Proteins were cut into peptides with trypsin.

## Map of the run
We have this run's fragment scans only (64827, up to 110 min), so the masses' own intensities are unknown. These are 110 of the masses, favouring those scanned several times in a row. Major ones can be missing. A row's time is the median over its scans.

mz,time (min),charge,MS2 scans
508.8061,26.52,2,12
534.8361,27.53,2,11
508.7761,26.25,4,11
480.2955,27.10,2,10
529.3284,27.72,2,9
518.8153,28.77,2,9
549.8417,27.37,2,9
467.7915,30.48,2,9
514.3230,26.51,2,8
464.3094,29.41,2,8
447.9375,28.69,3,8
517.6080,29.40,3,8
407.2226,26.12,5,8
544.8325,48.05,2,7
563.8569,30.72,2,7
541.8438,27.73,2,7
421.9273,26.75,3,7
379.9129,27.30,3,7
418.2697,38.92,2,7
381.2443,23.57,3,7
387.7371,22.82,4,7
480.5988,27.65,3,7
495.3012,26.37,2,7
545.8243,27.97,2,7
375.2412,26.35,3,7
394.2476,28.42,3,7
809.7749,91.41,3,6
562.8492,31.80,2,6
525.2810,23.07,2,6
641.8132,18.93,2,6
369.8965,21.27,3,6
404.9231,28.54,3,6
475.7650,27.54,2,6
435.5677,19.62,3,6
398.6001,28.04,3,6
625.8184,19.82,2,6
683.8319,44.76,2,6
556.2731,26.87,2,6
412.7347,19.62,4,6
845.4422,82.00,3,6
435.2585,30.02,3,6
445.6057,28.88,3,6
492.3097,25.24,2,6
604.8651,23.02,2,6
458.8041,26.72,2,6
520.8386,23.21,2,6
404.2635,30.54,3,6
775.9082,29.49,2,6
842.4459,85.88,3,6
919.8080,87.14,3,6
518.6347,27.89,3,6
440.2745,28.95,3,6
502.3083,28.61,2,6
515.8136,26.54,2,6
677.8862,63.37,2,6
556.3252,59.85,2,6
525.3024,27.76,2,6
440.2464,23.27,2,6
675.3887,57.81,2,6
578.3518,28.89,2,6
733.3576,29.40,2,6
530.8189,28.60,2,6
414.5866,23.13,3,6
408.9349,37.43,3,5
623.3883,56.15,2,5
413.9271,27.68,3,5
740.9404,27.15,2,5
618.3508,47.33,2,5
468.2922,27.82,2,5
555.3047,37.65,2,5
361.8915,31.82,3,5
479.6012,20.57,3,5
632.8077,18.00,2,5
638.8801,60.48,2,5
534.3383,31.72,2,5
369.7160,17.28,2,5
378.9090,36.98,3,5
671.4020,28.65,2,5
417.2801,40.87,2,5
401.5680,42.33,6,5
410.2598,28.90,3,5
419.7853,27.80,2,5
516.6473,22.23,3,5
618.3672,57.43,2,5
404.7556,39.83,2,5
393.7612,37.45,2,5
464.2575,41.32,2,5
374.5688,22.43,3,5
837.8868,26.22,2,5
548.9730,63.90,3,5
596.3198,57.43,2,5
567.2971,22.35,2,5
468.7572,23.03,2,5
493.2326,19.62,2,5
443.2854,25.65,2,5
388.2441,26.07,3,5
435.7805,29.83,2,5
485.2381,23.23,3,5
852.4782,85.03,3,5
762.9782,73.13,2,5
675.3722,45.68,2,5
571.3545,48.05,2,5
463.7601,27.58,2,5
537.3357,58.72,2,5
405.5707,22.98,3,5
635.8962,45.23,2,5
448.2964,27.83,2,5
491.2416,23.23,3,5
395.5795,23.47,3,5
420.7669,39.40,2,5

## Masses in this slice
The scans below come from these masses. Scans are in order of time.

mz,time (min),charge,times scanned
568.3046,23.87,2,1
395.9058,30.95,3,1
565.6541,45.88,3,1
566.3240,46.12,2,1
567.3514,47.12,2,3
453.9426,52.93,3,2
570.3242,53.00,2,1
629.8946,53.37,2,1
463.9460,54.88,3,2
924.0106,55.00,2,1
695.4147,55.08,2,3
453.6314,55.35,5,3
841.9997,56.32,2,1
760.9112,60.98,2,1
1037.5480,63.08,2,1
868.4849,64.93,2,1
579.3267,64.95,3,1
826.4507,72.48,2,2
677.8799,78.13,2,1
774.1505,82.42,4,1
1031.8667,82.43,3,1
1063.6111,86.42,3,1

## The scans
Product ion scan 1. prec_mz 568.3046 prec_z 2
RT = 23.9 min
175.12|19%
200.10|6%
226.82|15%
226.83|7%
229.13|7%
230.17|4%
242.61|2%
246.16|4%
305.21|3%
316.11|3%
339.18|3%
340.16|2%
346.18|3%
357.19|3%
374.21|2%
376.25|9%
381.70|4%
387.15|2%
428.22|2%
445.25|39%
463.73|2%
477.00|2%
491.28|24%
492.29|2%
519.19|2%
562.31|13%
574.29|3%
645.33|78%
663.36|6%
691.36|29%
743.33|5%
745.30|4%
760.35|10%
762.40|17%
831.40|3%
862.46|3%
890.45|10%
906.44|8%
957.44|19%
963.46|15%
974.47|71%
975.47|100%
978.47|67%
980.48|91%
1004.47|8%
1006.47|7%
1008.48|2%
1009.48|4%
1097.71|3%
Ranking:
1) [TMTpro]-ADAEAQAR [99%]
Fragment ions:
175.12: y1
229.13: y2-NH3
246.16: y2
305.21: intact tag
316.11: DAE internal
357.19: y3-NH3
374.21: y3
376.25: b1
387.15: DAEA internal
428.22: y4-NH3
445.25: y4
491.28: b2
562.31: b3
574.29: y5
645.33: y6
663.36: a4
691.36: b4
743.33: y7-NH3
760.35: y7
762.40: b5
862.46: a6
890.45: b6

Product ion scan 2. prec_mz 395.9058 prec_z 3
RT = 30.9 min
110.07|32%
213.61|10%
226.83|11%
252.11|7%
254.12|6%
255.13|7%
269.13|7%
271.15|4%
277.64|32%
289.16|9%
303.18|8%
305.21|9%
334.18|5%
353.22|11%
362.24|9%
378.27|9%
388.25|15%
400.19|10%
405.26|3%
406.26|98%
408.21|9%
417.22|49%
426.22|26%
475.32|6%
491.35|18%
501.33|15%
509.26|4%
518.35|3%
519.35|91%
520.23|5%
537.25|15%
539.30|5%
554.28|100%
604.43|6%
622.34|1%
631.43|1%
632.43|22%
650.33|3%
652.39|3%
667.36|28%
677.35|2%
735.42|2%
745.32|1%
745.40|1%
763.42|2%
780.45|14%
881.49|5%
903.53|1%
Ranking:
1) [TMTpro]-TLIHNRQ [99%]
Fragment ions:
110.07: immonium H
252.11: HN internal
269.13: y4-NH3 2+
271.15: NR internal
277.64: y4 2+
303.18: y2
305.21: intact tag
334.18: y5 2+
378.27: a1
400.19: y3-NH3
406.26: b1
408.21: HNR internal
417.22: y3
491.35: a2
501.33: b2-H2O
519.35: b2
537.25: y4-NH3
554.28: y4
604.43: a3
632.43: b3
650.33: y5-NH3
667.36: y5
763.42: y6-NH3
780.45: y6

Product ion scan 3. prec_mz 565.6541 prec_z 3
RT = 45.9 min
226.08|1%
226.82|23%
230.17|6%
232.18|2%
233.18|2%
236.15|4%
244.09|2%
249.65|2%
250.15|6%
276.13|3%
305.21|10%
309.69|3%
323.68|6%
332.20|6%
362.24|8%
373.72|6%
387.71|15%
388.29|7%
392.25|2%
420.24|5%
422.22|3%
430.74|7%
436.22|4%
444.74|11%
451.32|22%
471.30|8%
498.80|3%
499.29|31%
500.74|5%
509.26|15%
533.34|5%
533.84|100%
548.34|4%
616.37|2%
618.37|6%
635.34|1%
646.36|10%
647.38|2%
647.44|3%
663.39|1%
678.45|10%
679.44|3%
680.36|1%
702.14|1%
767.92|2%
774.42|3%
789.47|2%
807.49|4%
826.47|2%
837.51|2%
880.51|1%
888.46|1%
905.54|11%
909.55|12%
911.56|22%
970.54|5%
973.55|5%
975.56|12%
Ranking:
1) [TMTpro]-GHFQNELNK[TMTpro] [99%]
Fragment ions:
250.15: b2 2+
305.21: intact tag
323.68: b3 2+
362.24: b1
387.71: b4 2+
436.22: b5-NH3 2+
444.74: b5 2+
451.32: y1
471.30: a2
499.29: b2
500.74: b6-NH3 2+
509.26: b6 2+
548.34: y2-NH3
618.37: a3
646.36: b3
678.45: y3
774.42: b4
789.47: y4-H2O
807.49: y4
888.46: b5

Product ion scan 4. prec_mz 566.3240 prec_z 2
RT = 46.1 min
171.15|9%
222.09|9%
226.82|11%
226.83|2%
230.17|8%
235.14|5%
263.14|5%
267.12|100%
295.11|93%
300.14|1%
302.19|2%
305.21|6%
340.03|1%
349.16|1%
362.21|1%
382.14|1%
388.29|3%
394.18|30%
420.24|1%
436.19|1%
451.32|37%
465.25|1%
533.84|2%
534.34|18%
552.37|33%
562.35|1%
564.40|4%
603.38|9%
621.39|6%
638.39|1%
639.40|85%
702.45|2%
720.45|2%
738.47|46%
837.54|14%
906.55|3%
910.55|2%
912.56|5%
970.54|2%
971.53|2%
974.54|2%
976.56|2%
Ranking:
1) MYVVSTK[TMTpro] [99%]
Fragment ions:
235.14: YV-CO internal
263.14: YV internal
267.12: a2
295.11: b2
305.21: intact tag
362.21: YVV internal
394.18: b3
451.32: y1
552.37: y2
621.39: y3-H2O
639.40: y3
720.45: y4-H2O
738.47: y4
837.54: y5

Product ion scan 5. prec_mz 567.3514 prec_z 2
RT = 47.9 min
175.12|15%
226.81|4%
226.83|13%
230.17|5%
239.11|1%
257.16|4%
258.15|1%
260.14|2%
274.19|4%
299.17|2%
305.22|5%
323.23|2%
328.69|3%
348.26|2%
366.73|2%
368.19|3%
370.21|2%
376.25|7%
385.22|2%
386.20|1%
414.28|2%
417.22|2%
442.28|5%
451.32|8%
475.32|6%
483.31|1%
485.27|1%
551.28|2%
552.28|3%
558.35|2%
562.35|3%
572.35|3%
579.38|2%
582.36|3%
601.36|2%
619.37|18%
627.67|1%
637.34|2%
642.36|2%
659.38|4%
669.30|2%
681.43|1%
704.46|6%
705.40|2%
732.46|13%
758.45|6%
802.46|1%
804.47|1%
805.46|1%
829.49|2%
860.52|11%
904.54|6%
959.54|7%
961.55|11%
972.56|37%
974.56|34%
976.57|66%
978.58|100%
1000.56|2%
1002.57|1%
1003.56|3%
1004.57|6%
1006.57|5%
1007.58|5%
Ranking:
1) [TMTpro]-AVSGLQVR [99%]
Fragment ions:
175.12: y1
257.16: y2-NH3
258.15: SGL internal
274.19: y2
299.17: GLQ internal
305.22: intact tag
348.26: a1
376.25: b1
385.22: y3-NH3
386.20: SGLQ internal
475.32: b2
558.35: precursor-H2O 2+
562.35: b3
572.35: y5
601.36: b4-H2O
619.37: b4
642.36: y6-NH3
659.38: y6
704.46: a5
732.46: b5
758.45: y7
860.52: b6

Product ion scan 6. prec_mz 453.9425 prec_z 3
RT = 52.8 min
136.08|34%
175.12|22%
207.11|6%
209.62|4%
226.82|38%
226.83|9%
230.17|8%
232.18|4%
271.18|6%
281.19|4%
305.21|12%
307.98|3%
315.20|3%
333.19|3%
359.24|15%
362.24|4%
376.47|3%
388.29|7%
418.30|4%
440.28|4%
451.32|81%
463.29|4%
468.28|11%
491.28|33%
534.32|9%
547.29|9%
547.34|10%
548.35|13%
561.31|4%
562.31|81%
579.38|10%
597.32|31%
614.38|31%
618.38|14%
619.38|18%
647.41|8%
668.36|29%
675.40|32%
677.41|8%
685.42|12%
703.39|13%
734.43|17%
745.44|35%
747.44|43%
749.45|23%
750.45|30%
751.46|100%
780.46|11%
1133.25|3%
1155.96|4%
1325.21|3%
Ranking:
1) [TMTpro]-GEALAYK[TMTpro] [98%]
Fragment ions:
136.08: immonium Y
305.21: intact tag
362.24: b1
451.32: y1
463.29: a2
491.28: b2
534.32: a3
562.31: b3
614.38: y2
647.41: a4
675.40: b4
685.42: y3

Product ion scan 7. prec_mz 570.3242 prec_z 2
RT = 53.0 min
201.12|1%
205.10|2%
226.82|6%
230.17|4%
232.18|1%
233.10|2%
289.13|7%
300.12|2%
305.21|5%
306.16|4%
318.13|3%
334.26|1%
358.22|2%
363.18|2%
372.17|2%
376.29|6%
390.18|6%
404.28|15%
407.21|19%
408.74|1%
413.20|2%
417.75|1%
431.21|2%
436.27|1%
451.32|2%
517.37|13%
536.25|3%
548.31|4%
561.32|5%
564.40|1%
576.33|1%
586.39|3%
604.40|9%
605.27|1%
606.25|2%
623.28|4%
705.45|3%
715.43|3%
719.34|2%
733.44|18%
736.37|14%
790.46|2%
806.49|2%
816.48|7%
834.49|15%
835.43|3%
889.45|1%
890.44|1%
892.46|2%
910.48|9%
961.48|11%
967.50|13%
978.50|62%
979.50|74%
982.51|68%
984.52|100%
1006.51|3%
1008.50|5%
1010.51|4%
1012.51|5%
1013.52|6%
Ranking:
1) [TMTpro]-VLSETMR [99%]
Fragment ions:
289.13: y2-NH3
300.12: SET-H2O internal
305.21: intact tag
306.16: y2
318.13: SET internal
376.29: a1
390.18: y3-NH3
404.28: b1
407.21: y3
431.21: LSET internal
517.37: b2
536.25: y4
561.32: precursor-H2O 2+
586.39: b3-H2O
604.40: b3
605.27: y5-H2O
606.25: y5-NH3
623.28: y5
705.45: a4
715.43: b4-H2O
719.34: y6-NH3
733.44: b4
736.37: y6
806.49: a5
816.48: b5-H2O
834.49: b5

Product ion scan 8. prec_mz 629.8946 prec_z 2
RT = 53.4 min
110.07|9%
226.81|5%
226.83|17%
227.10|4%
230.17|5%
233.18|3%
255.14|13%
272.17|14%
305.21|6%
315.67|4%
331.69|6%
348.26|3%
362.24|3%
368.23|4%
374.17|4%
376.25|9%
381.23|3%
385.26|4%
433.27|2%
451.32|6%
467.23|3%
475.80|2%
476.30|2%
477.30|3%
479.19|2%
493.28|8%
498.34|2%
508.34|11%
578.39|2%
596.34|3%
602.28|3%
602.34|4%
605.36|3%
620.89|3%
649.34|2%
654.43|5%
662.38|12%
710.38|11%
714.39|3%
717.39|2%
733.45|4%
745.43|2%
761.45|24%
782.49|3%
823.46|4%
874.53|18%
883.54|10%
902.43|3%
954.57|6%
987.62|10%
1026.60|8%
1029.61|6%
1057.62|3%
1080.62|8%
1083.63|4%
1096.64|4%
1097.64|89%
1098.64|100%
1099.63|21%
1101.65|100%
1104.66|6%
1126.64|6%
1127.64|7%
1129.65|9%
Ranking:
1) [TMTpro]-ATQGVIIPR [99%]
Fragment ions:
255.14: y2-NH3
272.17: y2
305.21: intact tag
348.26: a1
368.23: y3-NH3
376.25: b1
385.26: y3
477.30: b2
498.34: y4
605.36: b3
620.89: precursor-H2O 2+
654.43: y6
662.38: b4
733.45: a5
761.45: b5
782.49: y7
874.53: b6
883.54: y8
987.62: b7

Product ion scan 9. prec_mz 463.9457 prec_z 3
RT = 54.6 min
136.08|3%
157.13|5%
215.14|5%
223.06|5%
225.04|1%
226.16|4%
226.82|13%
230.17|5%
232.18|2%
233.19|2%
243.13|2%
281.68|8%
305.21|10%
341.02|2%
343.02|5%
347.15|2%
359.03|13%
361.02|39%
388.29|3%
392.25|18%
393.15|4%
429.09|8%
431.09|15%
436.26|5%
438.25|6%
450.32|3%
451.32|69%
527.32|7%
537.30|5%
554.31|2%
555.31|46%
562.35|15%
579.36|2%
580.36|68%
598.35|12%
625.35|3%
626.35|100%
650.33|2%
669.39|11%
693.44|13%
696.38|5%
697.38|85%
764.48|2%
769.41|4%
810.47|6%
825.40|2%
Ranking:
1) [TMTpro]-SYAALEK[TMTpro] [99%]
Fragment ions:
136.08: immonium Y
215.14: LE-CO internal
226.16: y1 2+
243.13: LE internal
281.68: y2-H2O 2+
305.21: intact tag
392.25: b1
451.32: y1
527.32: a2
537.30: b2-H2O
555.31: b2
562.35: y2-H2O
580.36: y2
598.35: a3
626.35: b3
669.39: a4
693.44: y3
697.38: b4
764.48: y4
810.47: b5

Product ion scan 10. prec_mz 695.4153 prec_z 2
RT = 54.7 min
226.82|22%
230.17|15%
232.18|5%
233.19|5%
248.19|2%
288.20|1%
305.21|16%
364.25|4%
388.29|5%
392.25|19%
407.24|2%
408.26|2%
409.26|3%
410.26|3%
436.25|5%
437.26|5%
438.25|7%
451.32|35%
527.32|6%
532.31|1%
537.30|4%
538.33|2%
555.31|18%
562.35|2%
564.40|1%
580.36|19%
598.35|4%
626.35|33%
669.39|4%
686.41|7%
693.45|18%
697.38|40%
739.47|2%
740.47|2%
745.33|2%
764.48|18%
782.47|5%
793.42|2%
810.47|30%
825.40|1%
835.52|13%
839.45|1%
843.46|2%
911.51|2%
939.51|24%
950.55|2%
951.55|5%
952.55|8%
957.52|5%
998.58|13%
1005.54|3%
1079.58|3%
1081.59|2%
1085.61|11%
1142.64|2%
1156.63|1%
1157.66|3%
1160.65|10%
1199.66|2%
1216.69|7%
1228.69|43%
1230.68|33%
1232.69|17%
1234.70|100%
The same neutral mass as scan 9, at another charge and at about the same time. Recurring here: scan 9's b2, b3, b4, b5, y1, y2, y3 and y4.
Ranking:
1) [TMTpro]-SYAALEK[TMTpro] [99%]
Fragment ions:
305.21: intact tag
364.25: a1
392.25: b1
451.32: y1
527.32: a2
537.30: b2-H2O
555.31: b2
562.35: y2-H2O
580.36: y2
598.35: a3
626.35: b3
669.39: a4
686.41: precursor-H2O 2+
693.45: y3
697.38: b4
764.48: y4
782.47: a5
810.47: b5
835.52: y5
911.51: a6
939.51: b6
998.58: y6

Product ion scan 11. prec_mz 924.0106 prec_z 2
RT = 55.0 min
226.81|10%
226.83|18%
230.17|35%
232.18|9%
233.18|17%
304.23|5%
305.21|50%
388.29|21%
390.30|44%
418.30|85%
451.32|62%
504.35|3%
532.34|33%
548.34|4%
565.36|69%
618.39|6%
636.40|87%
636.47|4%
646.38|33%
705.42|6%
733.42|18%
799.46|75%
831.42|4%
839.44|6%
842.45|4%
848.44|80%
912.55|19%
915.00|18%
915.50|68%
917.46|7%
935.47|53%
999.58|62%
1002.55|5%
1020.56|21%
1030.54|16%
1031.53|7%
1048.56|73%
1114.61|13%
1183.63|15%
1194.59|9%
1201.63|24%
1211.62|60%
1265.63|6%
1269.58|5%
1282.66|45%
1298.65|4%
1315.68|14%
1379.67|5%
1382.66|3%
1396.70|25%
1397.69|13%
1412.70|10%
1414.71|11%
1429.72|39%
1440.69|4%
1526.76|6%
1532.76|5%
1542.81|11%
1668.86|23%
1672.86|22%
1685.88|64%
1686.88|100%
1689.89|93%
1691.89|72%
Ranking:
1) [TMTpro]-INNSDSLYANK[TMTpro] [99%]
Fragment ions:
305.21: intact tag
390.30: a1
418.30: b1
451.32: y1
504.35: a2
532.34: b2
548.34: y2-NH3
565.36: y2
618.39: a3
636.40: y3
646.38: b3
705.42: a4
733.42: b4
799.46: y4
831.42: b5-NH3
848.44: b5
912.55: y5
915.00: precursor-H2O 2+
915.50: precursor-NH3 2+
917.46: b6-H2O
935.47: b6
999.58: y6
1020.56: a7
1030.54: b7-H2O
1031.53: b7-NH3
1048.56: b7
1114.61: y7
1183.63: y8-H2O
1194.59: b8-NH3
1201.63: y8
1211.62: b8
1265.63: b9-NH3
1282.66: b9
1298.65: y9-NH3
1315.68: y9
1379.67: b10-NH3
1396.70: b10
1412.70: y10-NH3
1429.72: y10

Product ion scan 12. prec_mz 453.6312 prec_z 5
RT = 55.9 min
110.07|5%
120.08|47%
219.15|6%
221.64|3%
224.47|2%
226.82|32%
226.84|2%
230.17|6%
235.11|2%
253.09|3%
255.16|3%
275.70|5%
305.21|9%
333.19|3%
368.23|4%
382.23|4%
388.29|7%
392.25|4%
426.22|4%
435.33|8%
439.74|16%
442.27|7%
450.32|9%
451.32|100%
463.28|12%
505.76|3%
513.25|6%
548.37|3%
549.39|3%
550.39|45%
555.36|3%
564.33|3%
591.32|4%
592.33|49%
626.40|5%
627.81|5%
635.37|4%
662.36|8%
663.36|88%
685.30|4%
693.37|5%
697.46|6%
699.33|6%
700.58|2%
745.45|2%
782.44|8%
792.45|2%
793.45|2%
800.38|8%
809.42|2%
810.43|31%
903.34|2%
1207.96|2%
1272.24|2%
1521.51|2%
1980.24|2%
Ranking:
1) [TMTpro]-HIAHDFNDPLTWSHNR [99%]
Fragment ions:
110.07: immonium H
120.08: immonium F
221.64: b1 2+
255.16: b4 3+
305.21: intact tag
382.23: b4 2+
426.22: y3
439.74: b5 2+
442.27: b1
505.76: y8 2+
513.25: y4
555.36: b2
626.40: b3
627.81: b8 2+
699.33: y5
745.45: b4-H2O
800.38: y6

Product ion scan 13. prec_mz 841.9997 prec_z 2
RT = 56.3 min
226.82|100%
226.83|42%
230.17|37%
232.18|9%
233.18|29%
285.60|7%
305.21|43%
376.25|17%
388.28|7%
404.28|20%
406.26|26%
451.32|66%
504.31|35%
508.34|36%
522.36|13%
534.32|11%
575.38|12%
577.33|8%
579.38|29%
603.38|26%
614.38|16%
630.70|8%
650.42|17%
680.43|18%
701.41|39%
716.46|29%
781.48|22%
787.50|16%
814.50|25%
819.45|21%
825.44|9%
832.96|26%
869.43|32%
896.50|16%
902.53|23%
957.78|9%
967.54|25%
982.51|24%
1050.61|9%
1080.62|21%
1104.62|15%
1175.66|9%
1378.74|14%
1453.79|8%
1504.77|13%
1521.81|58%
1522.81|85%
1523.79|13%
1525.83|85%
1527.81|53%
Ranking:
1) [TMTpro]-AQVLADTTAGK[TMTpro] [99%]
Fragment ions:
305.21: intact tag
376.25: b1
451.32: y1
504.31: b2
508.34: y2
575.38: a3
579.38: y3
603.38: b3
680.43: y4
716.46: b4
781.48: y5
787.50: b5
896.50: y6
902.53: b6
967.54: y7
1080.62: y8
1104.62: b8
1175.66: b9

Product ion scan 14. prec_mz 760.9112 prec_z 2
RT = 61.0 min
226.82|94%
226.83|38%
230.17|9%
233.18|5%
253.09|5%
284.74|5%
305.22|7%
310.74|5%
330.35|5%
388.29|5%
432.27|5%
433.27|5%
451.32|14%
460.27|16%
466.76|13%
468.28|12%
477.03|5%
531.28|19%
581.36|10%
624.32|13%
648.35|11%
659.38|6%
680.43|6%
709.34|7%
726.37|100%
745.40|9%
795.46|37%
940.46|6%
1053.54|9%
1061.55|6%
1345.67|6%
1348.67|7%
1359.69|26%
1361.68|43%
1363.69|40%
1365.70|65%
Ranking:
1) [TMTpro]-YLVDHEWVR [99%]
Fragment ions:
305.22: intact tag
460.27: y3
466.76: b5 2+
468.28: b1
531.28: b6 2+
581.36: b2
624.32: b7 2+
680.43: b3
709.34: y5-NH3
726.37: y5
795.46: b4
940.46: y7
1053.54: y8
1061.55: b6

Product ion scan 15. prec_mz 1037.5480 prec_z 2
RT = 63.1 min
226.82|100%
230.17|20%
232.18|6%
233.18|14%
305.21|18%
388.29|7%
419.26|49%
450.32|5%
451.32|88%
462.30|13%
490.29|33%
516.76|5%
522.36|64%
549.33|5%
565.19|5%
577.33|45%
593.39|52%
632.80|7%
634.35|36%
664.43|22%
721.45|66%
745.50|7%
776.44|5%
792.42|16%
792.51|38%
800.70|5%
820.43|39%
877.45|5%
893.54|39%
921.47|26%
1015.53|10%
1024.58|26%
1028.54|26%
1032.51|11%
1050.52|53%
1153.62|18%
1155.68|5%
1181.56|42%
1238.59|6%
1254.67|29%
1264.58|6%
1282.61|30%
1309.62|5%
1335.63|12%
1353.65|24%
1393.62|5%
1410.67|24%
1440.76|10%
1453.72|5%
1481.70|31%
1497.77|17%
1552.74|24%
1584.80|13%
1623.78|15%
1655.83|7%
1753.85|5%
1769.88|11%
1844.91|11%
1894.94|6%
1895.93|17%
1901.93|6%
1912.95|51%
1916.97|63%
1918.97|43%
Ranking:
1) [TMTpro]-NASGWTEMTAGAAAK[TMTpro] [99%]
Fragment ions:
305.21: intact tag
419.26: b1
451.32: y1
462.30: a2
490.29: b2
522.36: y2
549.33: a3
577.33: b3
593.39: y3
634.35: b4
664.43: y4
721.45: y5
820.43: b5
893.54: y7
921.47: b6
1024.58: y8
1028.54: precursor-H2O 2+
1032.51: b7-H2O
1050.52: b7
1153.62: y9
1181.56: b8
1254.67: y10
1282.61: b9
1335.63: b10-H2O
1353.65: b10
1410.67: b11
1440.76: y11
1481.70: b12
1497.77: y12
1552.74: b13
1584.80: y13
1623.78: b14
1655.83: y14

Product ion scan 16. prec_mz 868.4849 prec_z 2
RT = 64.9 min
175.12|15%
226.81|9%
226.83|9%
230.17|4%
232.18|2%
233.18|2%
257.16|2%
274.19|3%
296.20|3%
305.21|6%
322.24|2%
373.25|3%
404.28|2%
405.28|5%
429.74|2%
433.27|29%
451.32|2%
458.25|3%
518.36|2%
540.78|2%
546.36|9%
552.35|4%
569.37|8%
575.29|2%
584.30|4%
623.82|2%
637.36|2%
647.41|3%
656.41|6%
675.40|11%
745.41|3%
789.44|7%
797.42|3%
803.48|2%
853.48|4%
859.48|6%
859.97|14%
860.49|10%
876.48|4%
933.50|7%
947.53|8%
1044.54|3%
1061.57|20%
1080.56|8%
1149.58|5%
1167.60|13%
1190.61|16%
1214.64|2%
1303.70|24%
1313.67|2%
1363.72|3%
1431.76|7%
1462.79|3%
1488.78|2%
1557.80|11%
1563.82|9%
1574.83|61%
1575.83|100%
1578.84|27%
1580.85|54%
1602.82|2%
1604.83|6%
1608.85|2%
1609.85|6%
Ranking:
1) [TMTpro]-QLENSGFSPVVVR [99%]
Fragment ions:
175.12: y1
257.16: y2-NH3
274.19: y2
296.20: PVV internal
305.21: intact tag
373.25: y3
405.28: a1
433.27: b1
518.36: a2
546.36: b2
552.35: y5-NH3
569.37: y5
647.41: a3
656.41: y6
675.40: b3
789.44: b4
803.48: y7
859.48: precursor-H2O 2+
859.97: precursor-NH3 2+
860.49: y8
876.48: b5
933.50: b6
947.53: y9
1044.54: y10-NH3
1061.57: y10
1080.56: b7
1149.58: b8-H2O
1167.60: b8
1190.61: y11
1303.70: y12
1363.72: b10
1462.79: b11

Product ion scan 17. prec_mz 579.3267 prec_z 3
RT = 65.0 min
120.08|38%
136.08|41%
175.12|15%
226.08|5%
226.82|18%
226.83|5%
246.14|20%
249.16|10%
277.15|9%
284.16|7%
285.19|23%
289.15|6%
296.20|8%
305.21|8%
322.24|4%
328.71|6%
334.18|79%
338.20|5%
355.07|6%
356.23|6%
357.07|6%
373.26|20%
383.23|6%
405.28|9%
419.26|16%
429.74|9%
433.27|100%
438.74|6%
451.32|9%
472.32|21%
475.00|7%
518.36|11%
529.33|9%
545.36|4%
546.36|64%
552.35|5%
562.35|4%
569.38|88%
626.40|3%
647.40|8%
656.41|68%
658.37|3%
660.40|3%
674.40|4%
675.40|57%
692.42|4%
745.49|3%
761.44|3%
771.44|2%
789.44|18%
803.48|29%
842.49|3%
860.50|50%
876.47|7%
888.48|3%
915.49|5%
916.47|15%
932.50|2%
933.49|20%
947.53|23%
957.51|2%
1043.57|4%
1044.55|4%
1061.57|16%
Same neutral mass as scan 16, at another charge and at about the same time. The peaks in common include that scan's y1, y3, y5, y6, y7, y8, y9 and y10.
Ranking:
1) [TMTpro]-QLENSGFSPVVVR [99%]
Fragment ions:
120.08: immonium F
175.12: y1
284.16: SPV internal
285.19: y5 2+
296.20: PVV internal
305.21: intact tag
328.71: y6 2+
356.23: y3-NH3
373.26: y3
383.23: SPVV internal
405.28: a1
433.27: b1
472.32: y4
518.36: a2
529.33: b2-NH3
546.36: b2
552.35: y5-NH3
569.38: y5
647.40: a3
656.41: y6
658.37: b3-NH3
675.40: b3
761.44: a4
771.44: b4-H2O
789.44: b4
803.48: y7
842.49: y8-H2O
860.50: y8
876.47: b5
915.49: b6-H2O
916.47: b6-NH3
933.49: b6
947.53: y9
1043.57: y10-H2O
1044.55: y10-NH3
1061.57: y10

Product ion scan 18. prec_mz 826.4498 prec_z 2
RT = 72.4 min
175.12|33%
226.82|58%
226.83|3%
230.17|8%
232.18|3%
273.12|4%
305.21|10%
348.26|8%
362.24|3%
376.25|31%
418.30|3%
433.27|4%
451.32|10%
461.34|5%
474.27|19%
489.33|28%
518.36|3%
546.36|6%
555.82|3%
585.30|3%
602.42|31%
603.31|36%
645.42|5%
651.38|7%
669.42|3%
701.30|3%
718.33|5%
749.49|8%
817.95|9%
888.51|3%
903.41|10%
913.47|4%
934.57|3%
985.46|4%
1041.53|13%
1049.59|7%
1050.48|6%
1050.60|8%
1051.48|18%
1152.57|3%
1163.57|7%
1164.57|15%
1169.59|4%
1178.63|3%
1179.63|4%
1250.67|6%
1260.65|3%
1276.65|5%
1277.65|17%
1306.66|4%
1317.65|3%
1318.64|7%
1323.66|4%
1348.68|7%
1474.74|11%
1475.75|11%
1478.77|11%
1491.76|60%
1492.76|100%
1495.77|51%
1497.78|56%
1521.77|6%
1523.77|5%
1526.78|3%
Ranking:
1) [TMTpro]-ALIFGQDEAIDR [99%]
Fragment ions:
175.12: y1
273.12: y2-NH3
305.21: intact tag
348.26: a1
376.25: b1
461.34: a2
474.27: y4
489.33: b2
585.30: y5-H2O
602.42: b3
603.31: y5
701.30: y6-NH3
718.33: y6
749.49: b4
903.41: y8
934.57: b6
1049.59: b7
1050.48: y9
1050.60: b7 isotope
1163.57: y10
1178.63: b8
1179.63: b8 isotope
1276.65: y11
Likely co-fragmented peptide: [TMTpro]-AGIVGADGQTHQGAFDLSYLR (3+, m/z 827.43): b2 433.27, b3 546.36, b4 645.42, y5 651.38, b7 888.51, y7 913.47, y9 1041.53, y10 1169.59, y11 1306.66

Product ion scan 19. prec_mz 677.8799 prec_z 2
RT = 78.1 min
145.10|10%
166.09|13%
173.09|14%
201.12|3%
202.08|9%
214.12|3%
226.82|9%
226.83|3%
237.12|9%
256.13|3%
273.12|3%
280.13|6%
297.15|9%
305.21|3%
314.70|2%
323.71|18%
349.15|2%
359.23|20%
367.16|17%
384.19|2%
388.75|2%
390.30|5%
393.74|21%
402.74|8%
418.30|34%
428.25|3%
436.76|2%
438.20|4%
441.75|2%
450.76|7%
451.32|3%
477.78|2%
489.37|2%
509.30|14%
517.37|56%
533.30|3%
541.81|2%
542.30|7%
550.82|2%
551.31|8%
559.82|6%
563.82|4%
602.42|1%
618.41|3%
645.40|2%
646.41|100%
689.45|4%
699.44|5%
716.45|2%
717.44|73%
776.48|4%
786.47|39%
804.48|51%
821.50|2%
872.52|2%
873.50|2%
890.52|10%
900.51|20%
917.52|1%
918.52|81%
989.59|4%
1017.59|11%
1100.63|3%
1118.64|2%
Ranking:
1) [TMTpro]-LVEASNVTAF [99%]
Fragment ions:
145.10: TA-CO internal
166.09: y1
173.09: TA internal
201.12: VT internal
202.08: SN internal
214.12: NV internal
237.12: y2
273.12: ASN internal
305.21: intact tag
390.30: a1
418.30: b1
489.37: a2
517.37: b2
618.41: a3
646.41: b3
689.45: a4
699.44: b4-H2O
717.44: b4
776.48: a5
786.47: b5-H2O
804.48: b5
890.52: a6
900.51: b6-H2O
918.52: b6
989.59: a7
1017.59: b7
1100.63: b8-H2O
1118.64: b8

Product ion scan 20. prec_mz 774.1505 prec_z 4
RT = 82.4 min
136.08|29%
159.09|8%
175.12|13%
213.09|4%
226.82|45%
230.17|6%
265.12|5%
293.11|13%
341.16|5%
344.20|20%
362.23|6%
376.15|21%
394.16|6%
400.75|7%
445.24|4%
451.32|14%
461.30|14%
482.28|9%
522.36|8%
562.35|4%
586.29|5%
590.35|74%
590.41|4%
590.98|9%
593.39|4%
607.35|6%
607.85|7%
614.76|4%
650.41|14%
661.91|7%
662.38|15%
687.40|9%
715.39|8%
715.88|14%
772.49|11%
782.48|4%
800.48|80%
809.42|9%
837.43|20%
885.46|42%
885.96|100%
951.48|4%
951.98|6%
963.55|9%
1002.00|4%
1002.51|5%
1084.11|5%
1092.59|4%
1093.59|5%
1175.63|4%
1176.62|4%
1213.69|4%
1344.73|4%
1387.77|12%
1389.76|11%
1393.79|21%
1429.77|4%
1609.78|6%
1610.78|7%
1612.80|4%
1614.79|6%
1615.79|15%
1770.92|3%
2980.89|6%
Ranking:
1) [TMTpro]-GVEPIYETMPGWSESTFGVK[TMTpro]DR [99%]
Fragment ions:
136.08: immonium Y
159.09: immonium W
175.12: y1
341.16: PGW internal
362.23: b1
376.15: YET-H2O internal
394.16: YET internal
461.30: b2
562.35: a3
590.35: b3
607.35: y8 2+
607.85: y8 2+ isotope
687.40: b4
715.39: y10 2+
715.88: y10 2+ isotope
772.49: a5
782.48: b5-H2O
800.48: b5
885.46: y13 2+
963.55: b6
1092.59: b7
1093.59: b7 isotope
1175.63: b8-H2O
1176.62: b8-H2O isotope
1213.69: y8
1429.77: y10

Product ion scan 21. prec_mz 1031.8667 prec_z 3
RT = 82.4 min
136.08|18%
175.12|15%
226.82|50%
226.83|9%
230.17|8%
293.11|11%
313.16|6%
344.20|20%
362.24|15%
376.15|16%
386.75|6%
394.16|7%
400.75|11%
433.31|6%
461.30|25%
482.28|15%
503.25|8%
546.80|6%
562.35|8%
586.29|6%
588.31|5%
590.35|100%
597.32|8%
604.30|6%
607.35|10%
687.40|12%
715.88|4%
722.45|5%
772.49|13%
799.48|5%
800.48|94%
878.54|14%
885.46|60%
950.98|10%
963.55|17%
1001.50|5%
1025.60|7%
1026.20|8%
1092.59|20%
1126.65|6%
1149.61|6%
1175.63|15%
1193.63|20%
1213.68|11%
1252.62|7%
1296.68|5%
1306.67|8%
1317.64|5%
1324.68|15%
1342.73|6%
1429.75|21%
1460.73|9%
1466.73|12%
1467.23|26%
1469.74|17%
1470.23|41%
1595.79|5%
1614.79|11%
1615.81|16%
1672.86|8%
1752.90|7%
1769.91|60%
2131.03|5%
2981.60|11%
Same neutral mass as scan 20, at another charge and at about the same time. The peaks in common include scan 20's b5, b6, b7, y1, y8, y8 2+, y10 and y13 2+.
Ranking:
1) [TMTpro]-GVEPIYETMPGWSESTFGVK[TMTpro]DR [99%]
Fragment ions:
136.08: immonium Y
175.12: y1
293.11: YE internal
362.24: b1
376.15: YET-H2O internal
394.16: YET internal
433.31: a2
461.30: b2
503.25: EPIY internal
562.35: a3
590.35: b3
604.30: PIYET internal
607.35: y8 2+
687.40: b4
722.45: y3
772.49: a5
800.48: b5
878.54: y5
885.46: y13 2+
950.98: y14 2+
963.55: b6
1001.50: y15 2+
1025.60: y6
1026.20: precursor-NH3 3+
1092.59: b7
1126.65: y7
1175.63: b8-H2O
1193.63: b8
1213.68: y8
1252.62: y19 2+
1296.68: a9
1306.67: b9-H2O
1324.68: b9
1342.73: y9
1429.75: y10
1460.73: b11-H2O
1672.86: y12
1752.90: y13-NH3
1769.91: y13
2131.03: y16

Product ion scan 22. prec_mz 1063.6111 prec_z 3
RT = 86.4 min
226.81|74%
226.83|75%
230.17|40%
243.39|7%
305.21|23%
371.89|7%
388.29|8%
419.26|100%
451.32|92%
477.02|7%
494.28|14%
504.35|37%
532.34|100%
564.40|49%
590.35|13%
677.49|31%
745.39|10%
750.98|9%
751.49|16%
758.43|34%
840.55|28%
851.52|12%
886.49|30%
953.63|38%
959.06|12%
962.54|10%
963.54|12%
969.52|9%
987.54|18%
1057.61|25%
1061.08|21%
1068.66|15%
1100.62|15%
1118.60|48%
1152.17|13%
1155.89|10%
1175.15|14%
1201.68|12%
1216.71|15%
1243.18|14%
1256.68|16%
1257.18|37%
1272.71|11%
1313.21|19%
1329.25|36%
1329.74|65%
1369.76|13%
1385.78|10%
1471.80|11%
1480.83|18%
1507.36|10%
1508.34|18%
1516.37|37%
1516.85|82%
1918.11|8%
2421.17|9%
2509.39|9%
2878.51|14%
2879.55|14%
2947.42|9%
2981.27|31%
Ranking:
1) [TMTpro]-NLPEGATLTASQ[Deamidated]AEK[TMTpro]DLYLLK[TMTpro] [90%]
Fragment ions:
305.21: intact tag
419.26: b1
451.32: y1
504.35: a2
532.34: b2
564.40: y2
677.49: y3
750.98: y7 2+
751.49: y7 2+ isotope
758.43: b4
840.55: y4
886.49: b6
953.63: y5
959.06: y11 2+
969.52: b7-H2O
987.54: b7
1057.61: precursor-H2O 3+
1061.08: b15 2+
1068.66: y6
1100.62: b8
1118.60: b16 2+
1152.17: y15 2+
1175.15: b17 2+
1201.68: b9
1256.68: b18 2+
1257.18: b18 2+ isotope
1272.71: b10
1313.21: b19 2+
1329.25: y19 2+
1329.74: y19 2+ isotope
1369.76: b20 2+
1385.78: y20 2+

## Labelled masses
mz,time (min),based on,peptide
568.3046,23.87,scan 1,[TMTpro]-ADAEAQAR
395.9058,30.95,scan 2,[TMTpro]-TLIHNRQ
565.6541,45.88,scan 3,[TMTpro]-GHFQNELNK[TMTpro]
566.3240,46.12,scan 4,MYVVSTK[TMTpro]
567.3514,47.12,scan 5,[TMTpro]-AVSGLQVR
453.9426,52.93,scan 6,[TMTpro]-GEALAYK[TMTpro]
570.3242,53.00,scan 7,[TMTpro]-VLSETMR
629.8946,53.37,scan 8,[TMTpro]-ATQGVIIPR
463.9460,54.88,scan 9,[TMTpro]-SYAALEK[TMTpro]
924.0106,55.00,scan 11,[TMTpro]-INNSDSLYANK[TMTpro]
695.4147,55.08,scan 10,[TMTpro]-SYAALEK[TMTpro]
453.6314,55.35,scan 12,[TMTpro]-HIAHDFNDPLTWSHNR
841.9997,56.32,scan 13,[TMTpro]-AQVLADTTAGK[TMTpro]
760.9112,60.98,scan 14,[TMTpro]-YLVDHEWVR
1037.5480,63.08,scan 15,[TMTpro]-NASGWTEMTAGAAAK[TMTpro]
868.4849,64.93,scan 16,[TMTpro]-QLENSGFSPVVVR
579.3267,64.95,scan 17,[TMTpro]-QLENSGFSPVVVR
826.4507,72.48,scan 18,[TMTpro]-ALIFGQDEAIDR
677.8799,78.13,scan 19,[TMTpro]-LVEASNVTAF
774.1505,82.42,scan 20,[TMTpro]-GVEPIYETMPGWSESTFGVK[TMTpro]DR
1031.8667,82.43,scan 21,[TMTpro]-GVEPIYETMPGWSESTFGVK[TMTpro]DR
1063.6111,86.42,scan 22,[TMTpro]-NLPEGATLTASQ[Deamidated]AEK[TMTpro]DLYLLK[TMTpro]